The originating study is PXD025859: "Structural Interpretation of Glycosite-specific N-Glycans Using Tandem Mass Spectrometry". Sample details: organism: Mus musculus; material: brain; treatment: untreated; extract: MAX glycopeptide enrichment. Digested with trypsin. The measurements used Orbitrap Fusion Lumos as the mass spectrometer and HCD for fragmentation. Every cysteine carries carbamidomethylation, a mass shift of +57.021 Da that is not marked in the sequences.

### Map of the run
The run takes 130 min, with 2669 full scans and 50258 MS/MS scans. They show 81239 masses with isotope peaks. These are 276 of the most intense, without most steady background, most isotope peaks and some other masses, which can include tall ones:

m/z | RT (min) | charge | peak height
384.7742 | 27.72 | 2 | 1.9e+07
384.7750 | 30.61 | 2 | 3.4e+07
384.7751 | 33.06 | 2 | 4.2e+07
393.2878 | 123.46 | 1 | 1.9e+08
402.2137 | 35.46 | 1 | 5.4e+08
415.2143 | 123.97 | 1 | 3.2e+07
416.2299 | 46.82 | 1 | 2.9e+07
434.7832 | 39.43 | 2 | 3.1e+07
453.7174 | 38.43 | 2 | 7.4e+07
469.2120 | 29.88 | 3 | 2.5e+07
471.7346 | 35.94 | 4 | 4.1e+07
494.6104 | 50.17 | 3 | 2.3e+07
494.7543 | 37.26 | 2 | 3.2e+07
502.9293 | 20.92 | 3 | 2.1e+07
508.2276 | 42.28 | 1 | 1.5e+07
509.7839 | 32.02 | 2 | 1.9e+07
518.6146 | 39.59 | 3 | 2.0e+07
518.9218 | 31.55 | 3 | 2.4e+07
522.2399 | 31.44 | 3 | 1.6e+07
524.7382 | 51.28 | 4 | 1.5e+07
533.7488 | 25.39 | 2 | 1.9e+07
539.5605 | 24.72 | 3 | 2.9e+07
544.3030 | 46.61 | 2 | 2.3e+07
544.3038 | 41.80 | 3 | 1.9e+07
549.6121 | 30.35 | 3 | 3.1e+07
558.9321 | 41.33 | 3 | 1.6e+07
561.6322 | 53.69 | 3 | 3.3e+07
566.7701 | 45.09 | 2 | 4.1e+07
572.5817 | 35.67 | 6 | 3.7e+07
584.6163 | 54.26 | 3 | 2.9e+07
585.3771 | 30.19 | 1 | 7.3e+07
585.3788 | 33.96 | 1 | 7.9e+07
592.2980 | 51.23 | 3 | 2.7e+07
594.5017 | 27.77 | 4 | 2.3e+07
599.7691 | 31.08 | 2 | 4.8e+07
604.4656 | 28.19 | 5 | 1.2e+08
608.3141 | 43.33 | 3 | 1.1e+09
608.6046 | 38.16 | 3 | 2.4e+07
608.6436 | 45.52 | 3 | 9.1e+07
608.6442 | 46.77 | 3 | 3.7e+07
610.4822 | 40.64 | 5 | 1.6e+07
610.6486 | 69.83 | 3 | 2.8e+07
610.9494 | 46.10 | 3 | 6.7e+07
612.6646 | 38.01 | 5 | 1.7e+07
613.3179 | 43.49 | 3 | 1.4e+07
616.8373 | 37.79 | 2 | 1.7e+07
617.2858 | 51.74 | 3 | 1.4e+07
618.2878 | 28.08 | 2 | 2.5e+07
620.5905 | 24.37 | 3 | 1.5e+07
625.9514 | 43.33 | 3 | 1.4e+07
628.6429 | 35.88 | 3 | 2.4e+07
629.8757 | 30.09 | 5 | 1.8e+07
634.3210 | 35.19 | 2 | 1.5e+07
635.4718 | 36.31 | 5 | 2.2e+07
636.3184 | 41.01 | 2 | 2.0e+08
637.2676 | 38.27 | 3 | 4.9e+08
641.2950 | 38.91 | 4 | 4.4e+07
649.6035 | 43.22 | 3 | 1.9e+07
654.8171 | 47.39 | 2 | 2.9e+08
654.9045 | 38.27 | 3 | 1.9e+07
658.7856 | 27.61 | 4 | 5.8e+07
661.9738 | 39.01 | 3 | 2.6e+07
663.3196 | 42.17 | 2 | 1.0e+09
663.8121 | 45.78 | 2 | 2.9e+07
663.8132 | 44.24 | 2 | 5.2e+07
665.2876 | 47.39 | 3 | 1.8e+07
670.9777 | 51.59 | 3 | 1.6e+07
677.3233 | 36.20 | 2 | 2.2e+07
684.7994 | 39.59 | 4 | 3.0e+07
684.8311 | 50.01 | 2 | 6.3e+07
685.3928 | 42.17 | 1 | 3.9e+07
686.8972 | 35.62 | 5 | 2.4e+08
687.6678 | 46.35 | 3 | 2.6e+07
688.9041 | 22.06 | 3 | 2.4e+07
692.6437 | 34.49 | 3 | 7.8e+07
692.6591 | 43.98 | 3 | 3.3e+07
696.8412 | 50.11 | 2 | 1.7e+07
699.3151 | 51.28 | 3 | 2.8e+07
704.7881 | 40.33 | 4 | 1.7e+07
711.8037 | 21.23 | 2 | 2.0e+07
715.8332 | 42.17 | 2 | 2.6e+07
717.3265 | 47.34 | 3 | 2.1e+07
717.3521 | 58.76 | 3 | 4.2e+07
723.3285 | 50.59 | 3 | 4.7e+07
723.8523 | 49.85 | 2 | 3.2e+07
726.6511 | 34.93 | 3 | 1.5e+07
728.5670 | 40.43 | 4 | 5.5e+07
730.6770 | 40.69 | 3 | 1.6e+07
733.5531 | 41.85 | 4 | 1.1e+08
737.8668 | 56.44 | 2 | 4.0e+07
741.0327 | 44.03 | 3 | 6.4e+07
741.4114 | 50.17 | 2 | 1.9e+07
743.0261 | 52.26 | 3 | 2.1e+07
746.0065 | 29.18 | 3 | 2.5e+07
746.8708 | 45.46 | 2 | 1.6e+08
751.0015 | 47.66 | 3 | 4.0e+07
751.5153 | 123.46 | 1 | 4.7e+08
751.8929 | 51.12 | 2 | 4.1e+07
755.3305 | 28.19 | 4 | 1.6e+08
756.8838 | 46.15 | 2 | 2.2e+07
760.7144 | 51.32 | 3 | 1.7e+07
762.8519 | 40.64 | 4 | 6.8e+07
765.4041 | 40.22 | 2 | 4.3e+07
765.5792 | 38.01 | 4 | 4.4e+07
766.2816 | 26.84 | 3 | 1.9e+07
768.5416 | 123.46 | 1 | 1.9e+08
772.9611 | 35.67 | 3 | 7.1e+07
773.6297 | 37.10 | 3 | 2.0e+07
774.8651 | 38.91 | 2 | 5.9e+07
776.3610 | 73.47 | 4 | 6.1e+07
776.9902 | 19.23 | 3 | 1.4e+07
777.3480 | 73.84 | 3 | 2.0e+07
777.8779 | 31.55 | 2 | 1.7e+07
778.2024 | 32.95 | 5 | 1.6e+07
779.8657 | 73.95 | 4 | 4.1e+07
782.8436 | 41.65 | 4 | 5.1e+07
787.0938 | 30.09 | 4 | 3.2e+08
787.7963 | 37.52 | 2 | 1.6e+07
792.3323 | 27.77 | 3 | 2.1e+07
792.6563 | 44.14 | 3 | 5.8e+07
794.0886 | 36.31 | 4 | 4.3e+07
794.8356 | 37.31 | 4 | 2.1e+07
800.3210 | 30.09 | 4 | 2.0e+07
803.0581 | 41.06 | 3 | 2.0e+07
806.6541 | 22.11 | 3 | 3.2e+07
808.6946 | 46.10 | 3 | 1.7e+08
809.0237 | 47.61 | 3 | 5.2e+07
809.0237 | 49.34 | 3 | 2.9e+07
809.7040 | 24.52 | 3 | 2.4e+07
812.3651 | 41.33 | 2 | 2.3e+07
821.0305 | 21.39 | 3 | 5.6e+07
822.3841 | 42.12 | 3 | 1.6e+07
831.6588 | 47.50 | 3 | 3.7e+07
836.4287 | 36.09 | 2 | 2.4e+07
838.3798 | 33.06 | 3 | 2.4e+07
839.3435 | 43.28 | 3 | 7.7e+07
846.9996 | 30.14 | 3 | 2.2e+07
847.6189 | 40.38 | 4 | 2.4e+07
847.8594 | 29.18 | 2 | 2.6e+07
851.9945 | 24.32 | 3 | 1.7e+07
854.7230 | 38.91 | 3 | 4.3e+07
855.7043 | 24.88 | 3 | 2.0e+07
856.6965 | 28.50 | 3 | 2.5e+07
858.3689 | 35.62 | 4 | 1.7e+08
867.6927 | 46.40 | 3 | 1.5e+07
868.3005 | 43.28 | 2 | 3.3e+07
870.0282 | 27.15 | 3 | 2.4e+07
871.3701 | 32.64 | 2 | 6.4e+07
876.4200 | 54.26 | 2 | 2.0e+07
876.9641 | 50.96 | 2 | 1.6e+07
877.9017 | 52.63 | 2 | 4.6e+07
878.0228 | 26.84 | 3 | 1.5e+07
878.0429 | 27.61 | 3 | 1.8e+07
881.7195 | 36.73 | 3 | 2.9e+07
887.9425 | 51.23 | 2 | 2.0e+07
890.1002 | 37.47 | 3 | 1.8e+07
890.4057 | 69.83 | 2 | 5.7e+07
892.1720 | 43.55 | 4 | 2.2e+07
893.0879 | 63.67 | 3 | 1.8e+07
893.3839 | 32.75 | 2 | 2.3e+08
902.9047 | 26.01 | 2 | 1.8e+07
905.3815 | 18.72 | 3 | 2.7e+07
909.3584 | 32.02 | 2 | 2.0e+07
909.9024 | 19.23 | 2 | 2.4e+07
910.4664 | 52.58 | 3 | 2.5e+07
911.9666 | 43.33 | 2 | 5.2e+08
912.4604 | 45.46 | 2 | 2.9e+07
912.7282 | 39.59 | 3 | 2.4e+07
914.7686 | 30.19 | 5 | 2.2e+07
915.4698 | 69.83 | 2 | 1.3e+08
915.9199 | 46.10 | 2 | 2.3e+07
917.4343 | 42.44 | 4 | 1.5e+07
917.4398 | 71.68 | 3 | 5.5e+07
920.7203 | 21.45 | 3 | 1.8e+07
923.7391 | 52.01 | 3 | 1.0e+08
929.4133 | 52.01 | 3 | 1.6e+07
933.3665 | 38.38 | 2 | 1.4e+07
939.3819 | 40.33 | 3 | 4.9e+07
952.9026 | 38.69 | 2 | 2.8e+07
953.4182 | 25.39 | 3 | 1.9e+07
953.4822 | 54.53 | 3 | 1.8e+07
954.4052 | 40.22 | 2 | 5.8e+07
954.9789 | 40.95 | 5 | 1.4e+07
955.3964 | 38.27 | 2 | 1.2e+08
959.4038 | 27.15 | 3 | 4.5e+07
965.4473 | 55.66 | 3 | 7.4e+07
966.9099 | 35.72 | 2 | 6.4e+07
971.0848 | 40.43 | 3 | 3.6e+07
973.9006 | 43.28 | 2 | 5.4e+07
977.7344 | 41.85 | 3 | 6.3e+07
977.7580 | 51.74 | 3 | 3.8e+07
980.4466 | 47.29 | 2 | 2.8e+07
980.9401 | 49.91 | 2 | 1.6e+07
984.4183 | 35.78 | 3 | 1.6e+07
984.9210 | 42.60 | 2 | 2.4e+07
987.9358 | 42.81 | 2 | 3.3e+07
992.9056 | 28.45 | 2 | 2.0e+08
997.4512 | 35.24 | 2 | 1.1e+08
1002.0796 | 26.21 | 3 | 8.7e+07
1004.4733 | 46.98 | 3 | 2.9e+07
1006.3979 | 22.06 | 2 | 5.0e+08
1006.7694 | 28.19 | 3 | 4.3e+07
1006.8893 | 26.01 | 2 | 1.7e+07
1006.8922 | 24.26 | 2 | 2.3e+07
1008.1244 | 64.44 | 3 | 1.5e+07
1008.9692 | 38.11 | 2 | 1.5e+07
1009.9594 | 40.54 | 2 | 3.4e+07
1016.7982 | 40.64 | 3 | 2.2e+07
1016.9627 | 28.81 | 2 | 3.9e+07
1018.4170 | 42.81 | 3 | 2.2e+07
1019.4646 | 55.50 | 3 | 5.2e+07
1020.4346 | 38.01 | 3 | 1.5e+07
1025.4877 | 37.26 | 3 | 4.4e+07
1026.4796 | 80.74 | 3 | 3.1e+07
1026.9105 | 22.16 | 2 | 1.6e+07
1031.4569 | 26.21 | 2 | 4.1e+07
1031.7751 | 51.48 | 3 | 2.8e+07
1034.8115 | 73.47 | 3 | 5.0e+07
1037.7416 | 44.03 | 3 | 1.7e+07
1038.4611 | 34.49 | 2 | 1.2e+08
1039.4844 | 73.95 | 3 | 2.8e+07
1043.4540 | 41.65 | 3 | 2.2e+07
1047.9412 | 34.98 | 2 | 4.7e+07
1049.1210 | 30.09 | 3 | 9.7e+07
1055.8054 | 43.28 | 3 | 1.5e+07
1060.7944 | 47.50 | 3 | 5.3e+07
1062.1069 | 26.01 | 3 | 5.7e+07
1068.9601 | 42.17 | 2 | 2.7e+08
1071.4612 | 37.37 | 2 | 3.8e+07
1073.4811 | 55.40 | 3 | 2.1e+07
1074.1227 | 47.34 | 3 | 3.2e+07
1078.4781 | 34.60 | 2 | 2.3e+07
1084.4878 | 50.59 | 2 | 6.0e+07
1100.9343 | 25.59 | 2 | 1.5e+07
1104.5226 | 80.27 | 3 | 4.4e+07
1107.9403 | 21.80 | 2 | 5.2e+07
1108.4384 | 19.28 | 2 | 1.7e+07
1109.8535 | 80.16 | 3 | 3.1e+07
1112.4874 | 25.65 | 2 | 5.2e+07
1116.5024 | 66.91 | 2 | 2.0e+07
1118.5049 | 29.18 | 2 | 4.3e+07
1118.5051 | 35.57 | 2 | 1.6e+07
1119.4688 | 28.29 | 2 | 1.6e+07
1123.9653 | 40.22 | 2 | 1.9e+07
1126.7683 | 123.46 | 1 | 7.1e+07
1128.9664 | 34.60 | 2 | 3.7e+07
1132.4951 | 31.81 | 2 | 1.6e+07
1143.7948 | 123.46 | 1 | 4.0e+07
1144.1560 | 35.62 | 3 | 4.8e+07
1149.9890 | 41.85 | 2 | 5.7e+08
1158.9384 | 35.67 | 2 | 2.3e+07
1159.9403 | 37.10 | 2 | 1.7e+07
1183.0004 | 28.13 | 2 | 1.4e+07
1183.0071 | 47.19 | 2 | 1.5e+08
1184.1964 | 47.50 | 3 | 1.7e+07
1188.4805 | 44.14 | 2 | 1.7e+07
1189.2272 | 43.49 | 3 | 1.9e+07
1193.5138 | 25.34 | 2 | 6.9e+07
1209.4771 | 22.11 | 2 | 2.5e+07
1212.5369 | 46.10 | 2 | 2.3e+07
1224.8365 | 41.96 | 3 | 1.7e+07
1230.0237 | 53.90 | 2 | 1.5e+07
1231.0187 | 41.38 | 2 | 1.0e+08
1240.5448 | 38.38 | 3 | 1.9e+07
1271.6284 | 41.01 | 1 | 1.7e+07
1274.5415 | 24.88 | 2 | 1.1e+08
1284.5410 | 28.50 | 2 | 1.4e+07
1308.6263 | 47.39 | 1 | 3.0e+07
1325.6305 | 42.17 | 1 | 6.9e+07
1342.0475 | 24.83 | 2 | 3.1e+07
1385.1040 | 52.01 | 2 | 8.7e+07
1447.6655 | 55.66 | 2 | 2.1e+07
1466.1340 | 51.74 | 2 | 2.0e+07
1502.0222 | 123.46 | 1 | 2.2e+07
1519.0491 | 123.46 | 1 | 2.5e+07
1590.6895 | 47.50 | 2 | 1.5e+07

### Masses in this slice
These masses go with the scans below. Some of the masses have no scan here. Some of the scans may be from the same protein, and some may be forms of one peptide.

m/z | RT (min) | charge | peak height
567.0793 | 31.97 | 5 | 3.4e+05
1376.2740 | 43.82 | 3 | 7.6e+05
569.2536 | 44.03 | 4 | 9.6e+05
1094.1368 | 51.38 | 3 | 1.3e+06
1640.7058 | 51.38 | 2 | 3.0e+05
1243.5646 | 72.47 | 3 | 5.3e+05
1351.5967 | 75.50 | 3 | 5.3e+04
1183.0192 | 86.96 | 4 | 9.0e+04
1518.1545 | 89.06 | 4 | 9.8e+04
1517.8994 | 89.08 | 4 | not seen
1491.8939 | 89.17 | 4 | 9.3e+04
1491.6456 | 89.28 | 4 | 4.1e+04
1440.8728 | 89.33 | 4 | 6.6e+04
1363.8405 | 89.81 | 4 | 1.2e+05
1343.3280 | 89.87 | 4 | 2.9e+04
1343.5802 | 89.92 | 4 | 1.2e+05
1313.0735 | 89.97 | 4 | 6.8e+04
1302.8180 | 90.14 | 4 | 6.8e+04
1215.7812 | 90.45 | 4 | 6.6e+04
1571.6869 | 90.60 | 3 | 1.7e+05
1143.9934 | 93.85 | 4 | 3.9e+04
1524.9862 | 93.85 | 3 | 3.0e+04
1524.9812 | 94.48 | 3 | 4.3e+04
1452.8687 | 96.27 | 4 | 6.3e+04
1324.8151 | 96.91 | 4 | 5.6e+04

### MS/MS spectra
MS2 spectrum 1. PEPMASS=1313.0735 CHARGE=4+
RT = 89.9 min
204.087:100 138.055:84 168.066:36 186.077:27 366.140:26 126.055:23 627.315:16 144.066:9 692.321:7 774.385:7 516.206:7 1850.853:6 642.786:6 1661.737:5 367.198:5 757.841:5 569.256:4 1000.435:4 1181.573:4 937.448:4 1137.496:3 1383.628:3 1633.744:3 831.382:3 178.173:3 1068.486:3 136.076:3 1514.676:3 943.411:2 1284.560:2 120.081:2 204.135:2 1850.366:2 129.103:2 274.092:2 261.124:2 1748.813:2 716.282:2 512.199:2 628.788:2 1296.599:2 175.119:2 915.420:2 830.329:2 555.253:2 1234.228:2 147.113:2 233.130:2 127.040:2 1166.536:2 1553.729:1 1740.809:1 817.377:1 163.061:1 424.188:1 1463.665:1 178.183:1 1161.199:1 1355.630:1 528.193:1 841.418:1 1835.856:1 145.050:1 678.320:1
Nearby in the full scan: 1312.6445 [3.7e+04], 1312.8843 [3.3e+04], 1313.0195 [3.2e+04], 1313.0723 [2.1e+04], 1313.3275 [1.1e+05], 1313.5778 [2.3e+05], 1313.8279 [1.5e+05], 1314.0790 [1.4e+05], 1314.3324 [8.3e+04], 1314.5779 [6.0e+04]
What it could be: no confident match

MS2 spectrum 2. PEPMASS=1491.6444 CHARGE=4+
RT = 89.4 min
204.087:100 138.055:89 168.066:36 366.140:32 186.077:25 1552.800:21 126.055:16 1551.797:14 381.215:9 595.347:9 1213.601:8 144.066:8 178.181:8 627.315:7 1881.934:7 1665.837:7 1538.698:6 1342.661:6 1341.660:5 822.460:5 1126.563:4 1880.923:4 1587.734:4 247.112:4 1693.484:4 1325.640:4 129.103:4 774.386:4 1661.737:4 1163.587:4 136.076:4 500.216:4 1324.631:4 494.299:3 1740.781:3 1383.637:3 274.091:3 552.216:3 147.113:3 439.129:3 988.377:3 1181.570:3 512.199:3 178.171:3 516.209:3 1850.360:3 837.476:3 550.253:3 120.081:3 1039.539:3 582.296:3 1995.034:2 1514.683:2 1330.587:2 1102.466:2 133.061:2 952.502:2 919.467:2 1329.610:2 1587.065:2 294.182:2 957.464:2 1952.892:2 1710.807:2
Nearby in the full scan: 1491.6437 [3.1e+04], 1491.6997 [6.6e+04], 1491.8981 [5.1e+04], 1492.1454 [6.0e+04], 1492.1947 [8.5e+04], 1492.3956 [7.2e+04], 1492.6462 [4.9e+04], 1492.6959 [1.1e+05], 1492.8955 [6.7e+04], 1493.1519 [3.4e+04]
What it could be: unidentified

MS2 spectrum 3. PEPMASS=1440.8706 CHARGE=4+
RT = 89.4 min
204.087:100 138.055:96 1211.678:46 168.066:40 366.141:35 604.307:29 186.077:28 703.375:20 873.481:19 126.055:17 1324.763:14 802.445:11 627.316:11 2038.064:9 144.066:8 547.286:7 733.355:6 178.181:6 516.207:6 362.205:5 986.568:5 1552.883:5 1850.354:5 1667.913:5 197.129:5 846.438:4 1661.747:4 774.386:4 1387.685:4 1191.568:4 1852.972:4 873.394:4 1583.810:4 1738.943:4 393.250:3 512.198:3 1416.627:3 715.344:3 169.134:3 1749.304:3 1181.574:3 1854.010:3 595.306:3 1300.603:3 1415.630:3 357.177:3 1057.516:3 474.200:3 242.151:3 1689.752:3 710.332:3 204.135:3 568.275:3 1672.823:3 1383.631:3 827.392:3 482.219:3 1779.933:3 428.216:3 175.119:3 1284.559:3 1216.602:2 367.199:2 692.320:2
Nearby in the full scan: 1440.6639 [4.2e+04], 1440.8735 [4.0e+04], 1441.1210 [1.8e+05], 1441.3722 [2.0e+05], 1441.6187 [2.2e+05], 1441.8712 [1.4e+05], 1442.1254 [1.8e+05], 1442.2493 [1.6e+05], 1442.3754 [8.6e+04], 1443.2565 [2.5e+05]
What it could be: unassigned

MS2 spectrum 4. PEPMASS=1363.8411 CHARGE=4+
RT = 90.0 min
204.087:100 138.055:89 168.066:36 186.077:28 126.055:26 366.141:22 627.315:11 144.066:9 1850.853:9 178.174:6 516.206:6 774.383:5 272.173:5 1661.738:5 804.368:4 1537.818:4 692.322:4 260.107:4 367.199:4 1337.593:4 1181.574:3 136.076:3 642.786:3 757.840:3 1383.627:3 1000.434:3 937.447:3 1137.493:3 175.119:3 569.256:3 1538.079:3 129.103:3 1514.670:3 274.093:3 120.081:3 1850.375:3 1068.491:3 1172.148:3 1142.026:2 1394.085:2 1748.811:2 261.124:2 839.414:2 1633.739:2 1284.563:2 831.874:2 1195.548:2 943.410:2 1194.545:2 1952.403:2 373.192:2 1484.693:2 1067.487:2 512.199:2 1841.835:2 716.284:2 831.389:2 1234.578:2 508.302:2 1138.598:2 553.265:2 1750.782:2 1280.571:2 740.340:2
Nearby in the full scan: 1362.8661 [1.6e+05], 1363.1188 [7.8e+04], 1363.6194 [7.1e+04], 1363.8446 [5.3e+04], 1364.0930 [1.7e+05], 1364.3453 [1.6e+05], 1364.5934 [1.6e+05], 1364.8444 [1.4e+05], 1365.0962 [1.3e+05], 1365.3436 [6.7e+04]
What it could be: no confident match

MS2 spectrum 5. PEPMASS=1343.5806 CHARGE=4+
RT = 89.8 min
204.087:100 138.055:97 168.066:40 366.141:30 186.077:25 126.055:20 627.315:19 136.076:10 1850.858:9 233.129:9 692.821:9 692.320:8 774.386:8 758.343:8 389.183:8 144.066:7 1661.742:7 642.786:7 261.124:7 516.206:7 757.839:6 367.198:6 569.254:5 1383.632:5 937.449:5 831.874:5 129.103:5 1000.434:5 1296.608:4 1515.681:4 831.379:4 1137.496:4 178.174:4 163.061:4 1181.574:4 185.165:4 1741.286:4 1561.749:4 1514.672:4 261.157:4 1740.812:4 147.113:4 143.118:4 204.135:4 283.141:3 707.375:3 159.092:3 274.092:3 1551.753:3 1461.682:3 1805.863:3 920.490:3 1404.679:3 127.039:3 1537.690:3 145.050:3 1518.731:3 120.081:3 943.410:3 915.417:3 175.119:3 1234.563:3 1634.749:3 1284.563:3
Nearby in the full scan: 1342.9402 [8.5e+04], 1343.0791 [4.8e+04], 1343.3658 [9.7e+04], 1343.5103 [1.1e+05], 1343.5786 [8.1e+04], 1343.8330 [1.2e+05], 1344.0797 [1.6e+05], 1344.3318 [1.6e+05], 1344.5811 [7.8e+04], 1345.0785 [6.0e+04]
What it could be: unidentified

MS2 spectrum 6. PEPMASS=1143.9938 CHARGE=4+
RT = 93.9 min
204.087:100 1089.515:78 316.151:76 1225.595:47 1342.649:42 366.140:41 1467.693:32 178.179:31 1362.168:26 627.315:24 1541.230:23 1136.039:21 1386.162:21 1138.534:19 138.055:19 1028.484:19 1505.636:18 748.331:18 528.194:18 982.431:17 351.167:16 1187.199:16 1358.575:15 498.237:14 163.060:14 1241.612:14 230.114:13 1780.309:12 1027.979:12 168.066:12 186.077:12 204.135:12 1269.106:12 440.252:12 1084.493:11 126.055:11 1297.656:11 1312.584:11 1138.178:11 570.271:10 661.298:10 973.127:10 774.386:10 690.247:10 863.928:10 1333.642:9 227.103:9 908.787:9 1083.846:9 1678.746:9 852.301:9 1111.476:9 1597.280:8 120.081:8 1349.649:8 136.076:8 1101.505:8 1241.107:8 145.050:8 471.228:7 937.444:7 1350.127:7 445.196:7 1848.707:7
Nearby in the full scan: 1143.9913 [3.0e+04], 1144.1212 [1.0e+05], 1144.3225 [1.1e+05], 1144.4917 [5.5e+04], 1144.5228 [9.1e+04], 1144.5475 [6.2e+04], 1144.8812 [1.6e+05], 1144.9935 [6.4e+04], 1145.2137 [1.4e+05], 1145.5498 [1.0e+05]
What it could be:
* DEDAENLGHFVMFPANGSIDLM(ox)YFPYYGK plus an N-glycan near 1216 Da; its composition is open (90%)
Source protein: Sodium/potassium-transporting ATPase subunit beta-2 (Atp1b2, P14231)
Ions assigned:
| m/z | ion |
|---|---|
| 204.135 | y2 |
| 627.315 | y5 |
| 774.386 | y6 |
| 937.444 | y7 |
| 1084.493 | y8 |
| 1312.584 | y10 |
| 1358.575 | b12 |
| 1505.636 | b13 |
| 1333.642 | y23-NH3 2+ |
| 138.055 | HexNAc fragment |
| 168.066 | HexNAc-2H2O |
| 186.077 | HexNAc-H2O |
| 204.087 | HexNAc |
| 366.140 | HexHexNAc |
| 528.194 | Hex2HexNAc |
| 1187.199 | Y1 3+ |
| 1678.746 | Y0 2+ |
| 1780.309 | Y1 2+ |
| 316.151 | internal-SID |
| 120.081 | imm. F |
| 136.076 | imm. Y |

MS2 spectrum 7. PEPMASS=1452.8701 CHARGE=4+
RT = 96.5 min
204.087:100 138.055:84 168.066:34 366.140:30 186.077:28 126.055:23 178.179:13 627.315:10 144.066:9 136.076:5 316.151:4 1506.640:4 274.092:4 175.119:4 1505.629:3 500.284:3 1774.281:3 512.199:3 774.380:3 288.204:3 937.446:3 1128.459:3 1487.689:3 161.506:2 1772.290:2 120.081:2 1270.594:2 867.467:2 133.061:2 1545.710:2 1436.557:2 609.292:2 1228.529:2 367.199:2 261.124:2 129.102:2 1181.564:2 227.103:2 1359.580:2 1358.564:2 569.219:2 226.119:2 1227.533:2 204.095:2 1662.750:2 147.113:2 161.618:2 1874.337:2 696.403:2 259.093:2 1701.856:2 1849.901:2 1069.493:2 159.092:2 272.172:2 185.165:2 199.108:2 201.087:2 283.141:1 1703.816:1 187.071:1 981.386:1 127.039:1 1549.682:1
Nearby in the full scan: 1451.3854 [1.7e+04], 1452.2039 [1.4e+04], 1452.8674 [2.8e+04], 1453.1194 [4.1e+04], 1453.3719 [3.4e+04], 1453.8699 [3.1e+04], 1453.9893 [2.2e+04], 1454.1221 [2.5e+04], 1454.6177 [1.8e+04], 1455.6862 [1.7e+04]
What it could be: no confident match

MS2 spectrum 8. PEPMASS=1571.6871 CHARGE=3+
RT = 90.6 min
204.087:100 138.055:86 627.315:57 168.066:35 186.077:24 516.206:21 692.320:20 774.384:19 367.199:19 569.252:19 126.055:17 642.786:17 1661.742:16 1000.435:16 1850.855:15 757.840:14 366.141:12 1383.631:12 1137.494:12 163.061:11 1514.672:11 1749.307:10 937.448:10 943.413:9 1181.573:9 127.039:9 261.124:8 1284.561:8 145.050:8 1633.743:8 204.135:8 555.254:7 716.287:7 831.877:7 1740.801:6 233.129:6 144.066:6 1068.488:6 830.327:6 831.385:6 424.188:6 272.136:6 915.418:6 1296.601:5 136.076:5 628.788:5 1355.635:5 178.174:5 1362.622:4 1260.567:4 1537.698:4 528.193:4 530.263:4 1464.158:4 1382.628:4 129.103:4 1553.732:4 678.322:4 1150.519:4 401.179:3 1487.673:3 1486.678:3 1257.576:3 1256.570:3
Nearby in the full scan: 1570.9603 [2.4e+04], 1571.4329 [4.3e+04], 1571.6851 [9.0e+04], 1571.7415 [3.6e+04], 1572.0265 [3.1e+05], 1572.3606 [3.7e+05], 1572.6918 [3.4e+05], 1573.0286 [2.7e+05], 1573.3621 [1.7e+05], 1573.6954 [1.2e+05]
What it could be: unassigned

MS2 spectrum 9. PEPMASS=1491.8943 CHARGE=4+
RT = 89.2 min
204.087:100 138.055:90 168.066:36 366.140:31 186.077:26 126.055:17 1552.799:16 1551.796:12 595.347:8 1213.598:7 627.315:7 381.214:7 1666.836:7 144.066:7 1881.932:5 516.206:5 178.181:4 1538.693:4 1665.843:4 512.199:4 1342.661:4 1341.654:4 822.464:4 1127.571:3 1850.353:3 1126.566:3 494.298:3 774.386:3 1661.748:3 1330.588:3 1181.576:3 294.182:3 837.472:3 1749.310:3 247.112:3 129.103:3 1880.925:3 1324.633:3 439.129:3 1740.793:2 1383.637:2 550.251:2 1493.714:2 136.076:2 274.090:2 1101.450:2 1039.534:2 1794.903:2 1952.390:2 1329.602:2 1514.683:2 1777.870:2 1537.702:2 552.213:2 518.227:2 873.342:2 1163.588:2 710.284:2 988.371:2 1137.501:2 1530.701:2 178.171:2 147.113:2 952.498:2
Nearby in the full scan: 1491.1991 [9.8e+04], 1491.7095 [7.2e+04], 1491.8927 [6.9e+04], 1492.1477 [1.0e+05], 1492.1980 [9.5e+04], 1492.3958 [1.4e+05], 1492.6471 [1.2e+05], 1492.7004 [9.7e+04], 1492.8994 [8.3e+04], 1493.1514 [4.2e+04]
What it could be: no reliable match

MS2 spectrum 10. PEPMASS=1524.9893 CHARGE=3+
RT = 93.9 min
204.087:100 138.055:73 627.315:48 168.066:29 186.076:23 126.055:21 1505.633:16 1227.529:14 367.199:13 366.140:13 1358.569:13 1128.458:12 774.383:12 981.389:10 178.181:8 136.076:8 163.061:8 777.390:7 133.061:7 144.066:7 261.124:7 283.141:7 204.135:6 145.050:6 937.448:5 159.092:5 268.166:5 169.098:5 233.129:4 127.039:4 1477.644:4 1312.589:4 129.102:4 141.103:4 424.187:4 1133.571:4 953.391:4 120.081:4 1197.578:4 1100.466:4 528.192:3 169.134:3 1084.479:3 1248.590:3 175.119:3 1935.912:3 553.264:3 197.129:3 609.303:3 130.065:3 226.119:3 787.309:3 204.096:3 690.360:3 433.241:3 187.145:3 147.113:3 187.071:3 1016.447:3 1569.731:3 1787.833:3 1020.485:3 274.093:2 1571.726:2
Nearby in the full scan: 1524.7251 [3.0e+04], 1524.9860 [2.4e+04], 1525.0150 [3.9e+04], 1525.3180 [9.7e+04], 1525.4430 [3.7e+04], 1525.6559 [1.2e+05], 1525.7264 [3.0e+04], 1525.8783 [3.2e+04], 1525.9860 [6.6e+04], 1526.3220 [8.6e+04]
What it could be: unidentified

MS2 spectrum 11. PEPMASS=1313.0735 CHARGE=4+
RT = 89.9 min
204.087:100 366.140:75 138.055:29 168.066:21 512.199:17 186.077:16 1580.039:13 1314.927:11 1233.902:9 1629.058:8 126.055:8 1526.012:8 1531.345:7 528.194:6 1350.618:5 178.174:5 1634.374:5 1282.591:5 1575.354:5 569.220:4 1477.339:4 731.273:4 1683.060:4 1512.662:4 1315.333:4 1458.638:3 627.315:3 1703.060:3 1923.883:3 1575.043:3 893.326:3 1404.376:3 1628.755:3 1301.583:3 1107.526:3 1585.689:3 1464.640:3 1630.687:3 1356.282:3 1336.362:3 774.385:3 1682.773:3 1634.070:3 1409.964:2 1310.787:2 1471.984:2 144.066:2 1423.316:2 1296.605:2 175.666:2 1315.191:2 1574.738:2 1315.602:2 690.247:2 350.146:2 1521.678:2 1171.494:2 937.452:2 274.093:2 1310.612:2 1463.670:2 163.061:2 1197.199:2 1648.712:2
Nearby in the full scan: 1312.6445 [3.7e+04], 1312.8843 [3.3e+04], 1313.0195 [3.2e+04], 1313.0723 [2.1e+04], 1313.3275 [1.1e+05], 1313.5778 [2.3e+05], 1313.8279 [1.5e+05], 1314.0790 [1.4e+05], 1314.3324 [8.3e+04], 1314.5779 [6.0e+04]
What it could be: not identified

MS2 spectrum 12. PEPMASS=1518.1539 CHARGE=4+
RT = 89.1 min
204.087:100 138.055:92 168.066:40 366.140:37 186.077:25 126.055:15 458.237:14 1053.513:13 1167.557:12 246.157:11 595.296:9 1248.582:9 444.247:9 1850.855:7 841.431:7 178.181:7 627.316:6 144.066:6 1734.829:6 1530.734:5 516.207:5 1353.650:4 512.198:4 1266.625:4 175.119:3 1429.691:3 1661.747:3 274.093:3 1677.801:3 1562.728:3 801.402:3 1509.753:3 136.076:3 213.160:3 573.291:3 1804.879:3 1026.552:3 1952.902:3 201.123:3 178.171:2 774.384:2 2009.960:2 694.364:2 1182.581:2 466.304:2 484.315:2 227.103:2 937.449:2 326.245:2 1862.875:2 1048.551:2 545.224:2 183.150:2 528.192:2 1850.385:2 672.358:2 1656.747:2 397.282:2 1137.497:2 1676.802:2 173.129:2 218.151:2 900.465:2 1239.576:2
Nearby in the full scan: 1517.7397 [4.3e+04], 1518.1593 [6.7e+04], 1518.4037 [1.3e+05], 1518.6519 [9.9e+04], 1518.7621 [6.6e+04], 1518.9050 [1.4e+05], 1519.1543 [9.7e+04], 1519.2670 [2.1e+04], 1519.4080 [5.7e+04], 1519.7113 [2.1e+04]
What it could be: not identified

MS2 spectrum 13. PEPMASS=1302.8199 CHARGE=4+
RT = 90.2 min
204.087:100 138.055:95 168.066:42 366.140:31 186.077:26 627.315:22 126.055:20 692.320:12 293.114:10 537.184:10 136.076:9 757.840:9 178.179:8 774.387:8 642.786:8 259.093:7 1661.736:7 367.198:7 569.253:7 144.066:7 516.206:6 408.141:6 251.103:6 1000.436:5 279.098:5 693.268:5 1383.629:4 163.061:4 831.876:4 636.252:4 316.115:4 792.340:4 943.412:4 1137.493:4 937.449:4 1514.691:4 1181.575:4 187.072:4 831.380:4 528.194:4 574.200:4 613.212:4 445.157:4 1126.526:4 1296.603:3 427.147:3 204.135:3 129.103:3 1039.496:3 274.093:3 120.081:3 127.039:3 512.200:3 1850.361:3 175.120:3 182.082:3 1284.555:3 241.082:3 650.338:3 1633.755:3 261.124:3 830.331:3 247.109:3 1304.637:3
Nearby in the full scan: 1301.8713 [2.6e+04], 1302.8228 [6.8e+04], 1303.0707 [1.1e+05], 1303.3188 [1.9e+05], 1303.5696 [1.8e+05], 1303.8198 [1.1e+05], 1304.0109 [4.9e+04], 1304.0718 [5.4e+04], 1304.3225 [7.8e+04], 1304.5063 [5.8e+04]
What it could be: unknown

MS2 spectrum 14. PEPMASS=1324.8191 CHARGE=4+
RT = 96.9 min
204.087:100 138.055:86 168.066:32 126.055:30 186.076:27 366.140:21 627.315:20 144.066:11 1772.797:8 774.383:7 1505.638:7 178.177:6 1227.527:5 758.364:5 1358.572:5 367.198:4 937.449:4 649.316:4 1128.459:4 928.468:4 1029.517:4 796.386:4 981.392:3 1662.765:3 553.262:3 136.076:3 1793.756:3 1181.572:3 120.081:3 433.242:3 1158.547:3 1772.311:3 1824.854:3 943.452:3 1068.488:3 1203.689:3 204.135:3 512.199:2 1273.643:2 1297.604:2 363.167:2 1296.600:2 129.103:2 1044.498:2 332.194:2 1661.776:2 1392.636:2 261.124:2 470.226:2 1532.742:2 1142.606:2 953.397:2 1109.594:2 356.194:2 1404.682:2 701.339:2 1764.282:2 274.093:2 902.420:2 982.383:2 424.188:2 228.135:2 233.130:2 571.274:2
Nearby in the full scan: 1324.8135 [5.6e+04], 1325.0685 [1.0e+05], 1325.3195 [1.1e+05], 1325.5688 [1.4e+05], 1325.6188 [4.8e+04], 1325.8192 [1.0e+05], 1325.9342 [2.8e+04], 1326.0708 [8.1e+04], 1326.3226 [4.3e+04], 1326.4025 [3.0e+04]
What it could be: no peptide assigned

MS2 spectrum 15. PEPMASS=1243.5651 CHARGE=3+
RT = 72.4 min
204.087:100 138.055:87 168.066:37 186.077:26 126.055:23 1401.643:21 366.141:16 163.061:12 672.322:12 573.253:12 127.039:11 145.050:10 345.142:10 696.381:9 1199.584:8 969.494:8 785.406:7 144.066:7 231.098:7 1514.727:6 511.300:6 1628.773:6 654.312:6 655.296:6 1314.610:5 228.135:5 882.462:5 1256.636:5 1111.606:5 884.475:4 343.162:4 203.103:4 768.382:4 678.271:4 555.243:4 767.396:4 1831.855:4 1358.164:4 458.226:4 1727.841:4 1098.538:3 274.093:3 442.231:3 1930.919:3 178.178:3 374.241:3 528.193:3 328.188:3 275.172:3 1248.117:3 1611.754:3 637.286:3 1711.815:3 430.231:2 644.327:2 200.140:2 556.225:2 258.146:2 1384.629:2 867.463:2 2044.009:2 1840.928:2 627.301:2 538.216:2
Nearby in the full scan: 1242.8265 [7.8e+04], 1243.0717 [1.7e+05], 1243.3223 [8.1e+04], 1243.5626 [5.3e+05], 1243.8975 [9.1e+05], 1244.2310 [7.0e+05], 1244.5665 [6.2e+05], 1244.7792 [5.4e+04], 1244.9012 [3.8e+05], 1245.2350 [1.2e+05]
What it could be: unassigned

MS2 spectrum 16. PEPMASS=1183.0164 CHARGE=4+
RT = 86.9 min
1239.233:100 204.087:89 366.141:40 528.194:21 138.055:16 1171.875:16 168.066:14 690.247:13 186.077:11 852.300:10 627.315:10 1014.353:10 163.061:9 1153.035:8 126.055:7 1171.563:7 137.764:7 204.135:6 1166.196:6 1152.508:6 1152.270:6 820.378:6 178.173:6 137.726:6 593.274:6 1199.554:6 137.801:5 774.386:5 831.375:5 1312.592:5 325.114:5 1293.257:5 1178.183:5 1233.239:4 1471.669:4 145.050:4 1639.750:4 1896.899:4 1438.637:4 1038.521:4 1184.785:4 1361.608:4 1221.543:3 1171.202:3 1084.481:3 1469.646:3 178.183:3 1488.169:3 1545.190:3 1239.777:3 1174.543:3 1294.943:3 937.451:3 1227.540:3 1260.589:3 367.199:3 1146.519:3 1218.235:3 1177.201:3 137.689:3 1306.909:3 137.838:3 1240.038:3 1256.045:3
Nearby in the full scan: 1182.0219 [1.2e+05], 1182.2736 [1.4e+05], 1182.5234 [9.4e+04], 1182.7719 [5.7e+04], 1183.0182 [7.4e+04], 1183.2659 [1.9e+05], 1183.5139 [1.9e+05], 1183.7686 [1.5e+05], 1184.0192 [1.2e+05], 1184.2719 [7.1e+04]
What it could be: no reliable match

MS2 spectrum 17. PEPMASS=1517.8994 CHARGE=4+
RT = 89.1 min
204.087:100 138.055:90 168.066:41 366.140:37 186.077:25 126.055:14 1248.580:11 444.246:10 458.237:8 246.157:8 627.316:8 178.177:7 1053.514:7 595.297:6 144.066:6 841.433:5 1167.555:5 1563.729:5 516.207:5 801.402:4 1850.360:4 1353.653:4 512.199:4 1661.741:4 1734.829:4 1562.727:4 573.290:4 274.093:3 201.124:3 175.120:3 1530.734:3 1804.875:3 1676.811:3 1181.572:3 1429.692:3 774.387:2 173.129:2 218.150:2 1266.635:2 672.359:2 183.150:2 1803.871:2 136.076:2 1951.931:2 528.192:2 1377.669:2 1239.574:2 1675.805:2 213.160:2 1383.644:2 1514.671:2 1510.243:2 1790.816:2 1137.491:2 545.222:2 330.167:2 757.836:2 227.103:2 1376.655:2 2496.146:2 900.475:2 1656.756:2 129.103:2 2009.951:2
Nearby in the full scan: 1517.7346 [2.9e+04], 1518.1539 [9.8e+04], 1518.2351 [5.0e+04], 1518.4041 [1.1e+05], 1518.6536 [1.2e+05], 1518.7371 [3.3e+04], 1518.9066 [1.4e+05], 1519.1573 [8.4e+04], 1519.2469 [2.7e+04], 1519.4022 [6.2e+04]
What it could be: none found

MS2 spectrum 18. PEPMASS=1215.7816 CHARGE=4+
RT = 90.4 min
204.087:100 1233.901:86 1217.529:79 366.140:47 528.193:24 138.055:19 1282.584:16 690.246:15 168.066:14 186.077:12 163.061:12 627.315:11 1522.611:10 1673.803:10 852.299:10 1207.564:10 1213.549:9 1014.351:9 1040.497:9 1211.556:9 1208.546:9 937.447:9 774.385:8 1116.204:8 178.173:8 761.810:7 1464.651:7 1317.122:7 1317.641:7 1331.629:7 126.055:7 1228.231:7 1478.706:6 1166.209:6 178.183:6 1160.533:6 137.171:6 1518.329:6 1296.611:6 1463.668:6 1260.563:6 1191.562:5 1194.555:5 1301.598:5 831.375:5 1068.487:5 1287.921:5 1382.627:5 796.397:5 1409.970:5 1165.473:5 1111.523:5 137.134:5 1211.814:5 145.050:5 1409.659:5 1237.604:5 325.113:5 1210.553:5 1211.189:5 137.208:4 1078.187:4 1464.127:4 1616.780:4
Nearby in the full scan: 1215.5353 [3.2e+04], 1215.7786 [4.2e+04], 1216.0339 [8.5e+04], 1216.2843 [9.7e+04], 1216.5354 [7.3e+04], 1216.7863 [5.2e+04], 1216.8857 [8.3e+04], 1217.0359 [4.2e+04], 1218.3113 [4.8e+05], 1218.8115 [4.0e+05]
What it could be:
* RDEDAENLGHFVMFPAN(HexNAc2Hex5Fuc1)GSIDLMYFPYYGK at M+1 (90%)
Source protein: Sodium/potassium-transporting ATPase subunit beta-2 (Atp1b2, P14231)
Ions assigned:
| m/z | ion |
|---|---|
| 627.315 | y5 |
| 774.385 | y6 |
| 937.447 | y7 |
| 1068.487 | y8 |
| 1296.611 | y10 |
| 831.375 | b14 2+ |
| 1478.706 | y12-H2O |
| 138.055 | HexNAc fragment |
| 168.066 | HexNAc-2H2O |
| 186.077 | HexNAc-H2O |
| 204.087 | HexNAc |
| 366.140 | HexHexNAc |
| 528.193 | Hex2HexNAc |
| 1166.209 | Y0 3+ |
| 1233.901 | Y1 3+ |
| 1282.584 | Y1+Fuc 3+ |
| 1301.598 | Y2 3+ |

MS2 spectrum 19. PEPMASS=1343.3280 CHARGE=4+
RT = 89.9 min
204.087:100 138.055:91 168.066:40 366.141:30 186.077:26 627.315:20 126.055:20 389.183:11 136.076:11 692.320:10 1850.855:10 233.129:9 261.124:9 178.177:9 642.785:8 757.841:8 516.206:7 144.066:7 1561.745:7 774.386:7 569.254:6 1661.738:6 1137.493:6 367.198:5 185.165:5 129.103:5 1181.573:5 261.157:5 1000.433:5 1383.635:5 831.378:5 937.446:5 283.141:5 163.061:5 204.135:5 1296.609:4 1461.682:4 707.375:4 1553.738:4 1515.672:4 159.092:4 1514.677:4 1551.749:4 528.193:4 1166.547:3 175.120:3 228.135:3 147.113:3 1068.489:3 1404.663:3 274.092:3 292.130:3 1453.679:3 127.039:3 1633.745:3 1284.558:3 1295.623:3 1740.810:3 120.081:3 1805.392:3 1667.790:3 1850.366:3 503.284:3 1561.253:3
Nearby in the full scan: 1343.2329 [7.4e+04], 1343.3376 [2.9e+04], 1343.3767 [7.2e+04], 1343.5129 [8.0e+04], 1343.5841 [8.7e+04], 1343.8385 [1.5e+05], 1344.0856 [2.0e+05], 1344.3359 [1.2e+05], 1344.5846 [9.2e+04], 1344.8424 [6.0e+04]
What it could be: unidentified

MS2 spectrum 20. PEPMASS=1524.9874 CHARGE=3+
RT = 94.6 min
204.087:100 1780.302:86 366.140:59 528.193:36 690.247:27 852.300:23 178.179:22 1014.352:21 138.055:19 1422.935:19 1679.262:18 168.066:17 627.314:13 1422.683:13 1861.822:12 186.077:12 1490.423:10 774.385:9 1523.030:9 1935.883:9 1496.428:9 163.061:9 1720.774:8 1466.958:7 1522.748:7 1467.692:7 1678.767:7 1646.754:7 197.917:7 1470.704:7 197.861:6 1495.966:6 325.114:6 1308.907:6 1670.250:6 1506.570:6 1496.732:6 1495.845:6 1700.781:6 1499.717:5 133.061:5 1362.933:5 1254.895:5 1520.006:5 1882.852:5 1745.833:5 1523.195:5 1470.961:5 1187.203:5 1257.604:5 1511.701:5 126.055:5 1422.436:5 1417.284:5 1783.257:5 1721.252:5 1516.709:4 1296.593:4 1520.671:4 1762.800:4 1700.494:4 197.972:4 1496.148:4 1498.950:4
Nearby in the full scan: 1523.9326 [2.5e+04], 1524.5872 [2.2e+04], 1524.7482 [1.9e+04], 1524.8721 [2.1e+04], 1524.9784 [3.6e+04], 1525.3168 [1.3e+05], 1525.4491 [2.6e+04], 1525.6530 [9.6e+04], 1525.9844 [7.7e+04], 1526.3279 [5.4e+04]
What it could be: none found

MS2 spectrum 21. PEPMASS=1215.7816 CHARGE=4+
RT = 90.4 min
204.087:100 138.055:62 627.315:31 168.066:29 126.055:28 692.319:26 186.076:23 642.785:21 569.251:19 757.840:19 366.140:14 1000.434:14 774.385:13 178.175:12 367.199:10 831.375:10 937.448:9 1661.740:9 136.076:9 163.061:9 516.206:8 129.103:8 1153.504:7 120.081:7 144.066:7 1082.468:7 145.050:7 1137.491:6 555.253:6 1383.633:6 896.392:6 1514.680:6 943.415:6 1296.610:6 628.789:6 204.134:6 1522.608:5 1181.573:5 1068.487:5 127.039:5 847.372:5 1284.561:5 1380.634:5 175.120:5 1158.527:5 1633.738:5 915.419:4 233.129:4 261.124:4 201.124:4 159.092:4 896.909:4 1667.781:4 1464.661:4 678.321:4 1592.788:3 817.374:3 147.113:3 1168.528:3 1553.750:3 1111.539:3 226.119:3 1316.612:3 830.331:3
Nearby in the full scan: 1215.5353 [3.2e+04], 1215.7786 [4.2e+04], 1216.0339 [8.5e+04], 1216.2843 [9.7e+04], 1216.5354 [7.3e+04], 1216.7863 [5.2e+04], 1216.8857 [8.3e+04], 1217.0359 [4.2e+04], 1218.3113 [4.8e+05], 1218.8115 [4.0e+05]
What it could be: unidentified

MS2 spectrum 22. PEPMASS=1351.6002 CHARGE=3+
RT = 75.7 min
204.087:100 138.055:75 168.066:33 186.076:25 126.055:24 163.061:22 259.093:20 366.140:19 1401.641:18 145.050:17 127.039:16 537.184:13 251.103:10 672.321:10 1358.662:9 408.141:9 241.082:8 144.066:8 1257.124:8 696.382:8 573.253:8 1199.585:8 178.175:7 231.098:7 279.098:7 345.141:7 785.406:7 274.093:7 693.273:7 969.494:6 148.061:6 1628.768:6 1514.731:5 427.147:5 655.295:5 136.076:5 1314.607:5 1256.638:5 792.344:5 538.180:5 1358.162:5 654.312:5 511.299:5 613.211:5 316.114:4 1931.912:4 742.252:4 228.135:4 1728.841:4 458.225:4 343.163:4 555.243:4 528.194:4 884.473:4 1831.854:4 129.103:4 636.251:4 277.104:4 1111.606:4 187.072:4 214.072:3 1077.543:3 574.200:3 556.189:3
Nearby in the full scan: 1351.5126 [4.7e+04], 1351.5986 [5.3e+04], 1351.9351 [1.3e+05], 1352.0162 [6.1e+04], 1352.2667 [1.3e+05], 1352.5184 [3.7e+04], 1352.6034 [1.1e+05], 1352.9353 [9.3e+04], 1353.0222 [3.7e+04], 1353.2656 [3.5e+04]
What it could be: none found

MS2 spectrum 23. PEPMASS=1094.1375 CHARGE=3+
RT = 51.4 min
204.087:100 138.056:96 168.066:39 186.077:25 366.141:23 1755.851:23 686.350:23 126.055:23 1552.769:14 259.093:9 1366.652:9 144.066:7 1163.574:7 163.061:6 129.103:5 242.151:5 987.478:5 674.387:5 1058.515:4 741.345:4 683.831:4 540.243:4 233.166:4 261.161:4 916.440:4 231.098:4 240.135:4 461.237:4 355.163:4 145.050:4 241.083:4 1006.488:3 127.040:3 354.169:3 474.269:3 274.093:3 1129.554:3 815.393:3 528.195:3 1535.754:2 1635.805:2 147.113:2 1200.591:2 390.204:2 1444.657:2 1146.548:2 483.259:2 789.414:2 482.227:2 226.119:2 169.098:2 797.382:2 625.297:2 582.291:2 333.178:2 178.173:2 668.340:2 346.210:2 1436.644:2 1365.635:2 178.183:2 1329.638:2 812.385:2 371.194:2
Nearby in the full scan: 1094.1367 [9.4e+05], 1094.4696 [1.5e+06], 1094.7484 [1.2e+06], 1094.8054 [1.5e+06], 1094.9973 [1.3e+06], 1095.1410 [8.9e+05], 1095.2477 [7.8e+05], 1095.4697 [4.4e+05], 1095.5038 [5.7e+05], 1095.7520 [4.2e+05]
What it could be:
* FLEPYN(HexNAc3Hex6Fuc1)DSIQAQK (90%)
Source protein: Sodium/potassium-transporting ATPase subunit beta-2 (Atp1b2, P14231)
Ions assigned:
| m/z | ion |
|---|---|
| 147.113 | y1 |
| 346.210 | y3 |
| 474.269 | y4 |
| 674.387 | y6 |
| 789.414 | y7 |
| 1163.574 | y10 |
| 582.291 | y10 2+ |
| 261.161 | b2 |
| 390.204 | b3 |
| 129.103 | y1-H2O |
| 1146.548 | y10-NH3 |
| 233.166 | a2 |
| 138.056 | HexNAc fragment |
| 144.066 | HexNAc fragment |
| 168.066 | HexNAc-2H2O |
| 186.077 | HexNAc-H2O |
| 204.087 | HexNAc |
| 366.141 | HexHexNAc |
| 528.195 | Hex2HexNAc |
| 1552.769 | Y0 |
| 1755.851 | Y1 |
| 242.151 | internal-IQ |

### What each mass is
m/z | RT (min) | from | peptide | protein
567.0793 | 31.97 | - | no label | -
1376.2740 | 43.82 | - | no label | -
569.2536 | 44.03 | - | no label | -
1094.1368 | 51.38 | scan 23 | FLEPYN(HexNAc3Hex6Fuc1)DSIQAQK | Atp1b2
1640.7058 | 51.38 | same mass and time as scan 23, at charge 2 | FLEPYN(HexNAc3Hex6Fuc1)DSIQAQK | Atp1b2
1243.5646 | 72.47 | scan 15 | no label | -
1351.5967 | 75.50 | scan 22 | no label | -
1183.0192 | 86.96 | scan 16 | no label | -
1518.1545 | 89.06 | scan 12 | no label | -
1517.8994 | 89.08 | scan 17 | no label | -
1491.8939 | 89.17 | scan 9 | no label | -
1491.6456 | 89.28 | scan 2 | no label | -
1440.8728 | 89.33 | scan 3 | no label | -
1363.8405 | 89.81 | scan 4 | no label | -
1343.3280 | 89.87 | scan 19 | no label | -
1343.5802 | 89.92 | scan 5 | no label | -
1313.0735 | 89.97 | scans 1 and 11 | no label | -
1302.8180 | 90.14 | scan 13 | no label | -
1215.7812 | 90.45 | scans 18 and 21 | RDEDAENLGHFVMFPAN(HexNAc2Hex5Fuc1)GSIDLMYFPYYGK at M+1 | Atp1b2
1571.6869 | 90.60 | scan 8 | no label | -
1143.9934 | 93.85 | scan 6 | DEDAENLGHFVMFPANGSIDLM(ox)YFPYYGK with an N-glycan of about 1216 Da, composition not settled | Atp1b2
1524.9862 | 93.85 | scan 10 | no label | -
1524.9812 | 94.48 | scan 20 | no label | -
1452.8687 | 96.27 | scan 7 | no label | -
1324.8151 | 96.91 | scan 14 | no label | -

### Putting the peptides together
- Scans 6, 18 and 23: 3 peptides of Sodium/potassium-transporting ATPase subunit beta-2 (Atp1b2, P14231). These scans cover residues 113-125 and 204-233 of its 290 residues.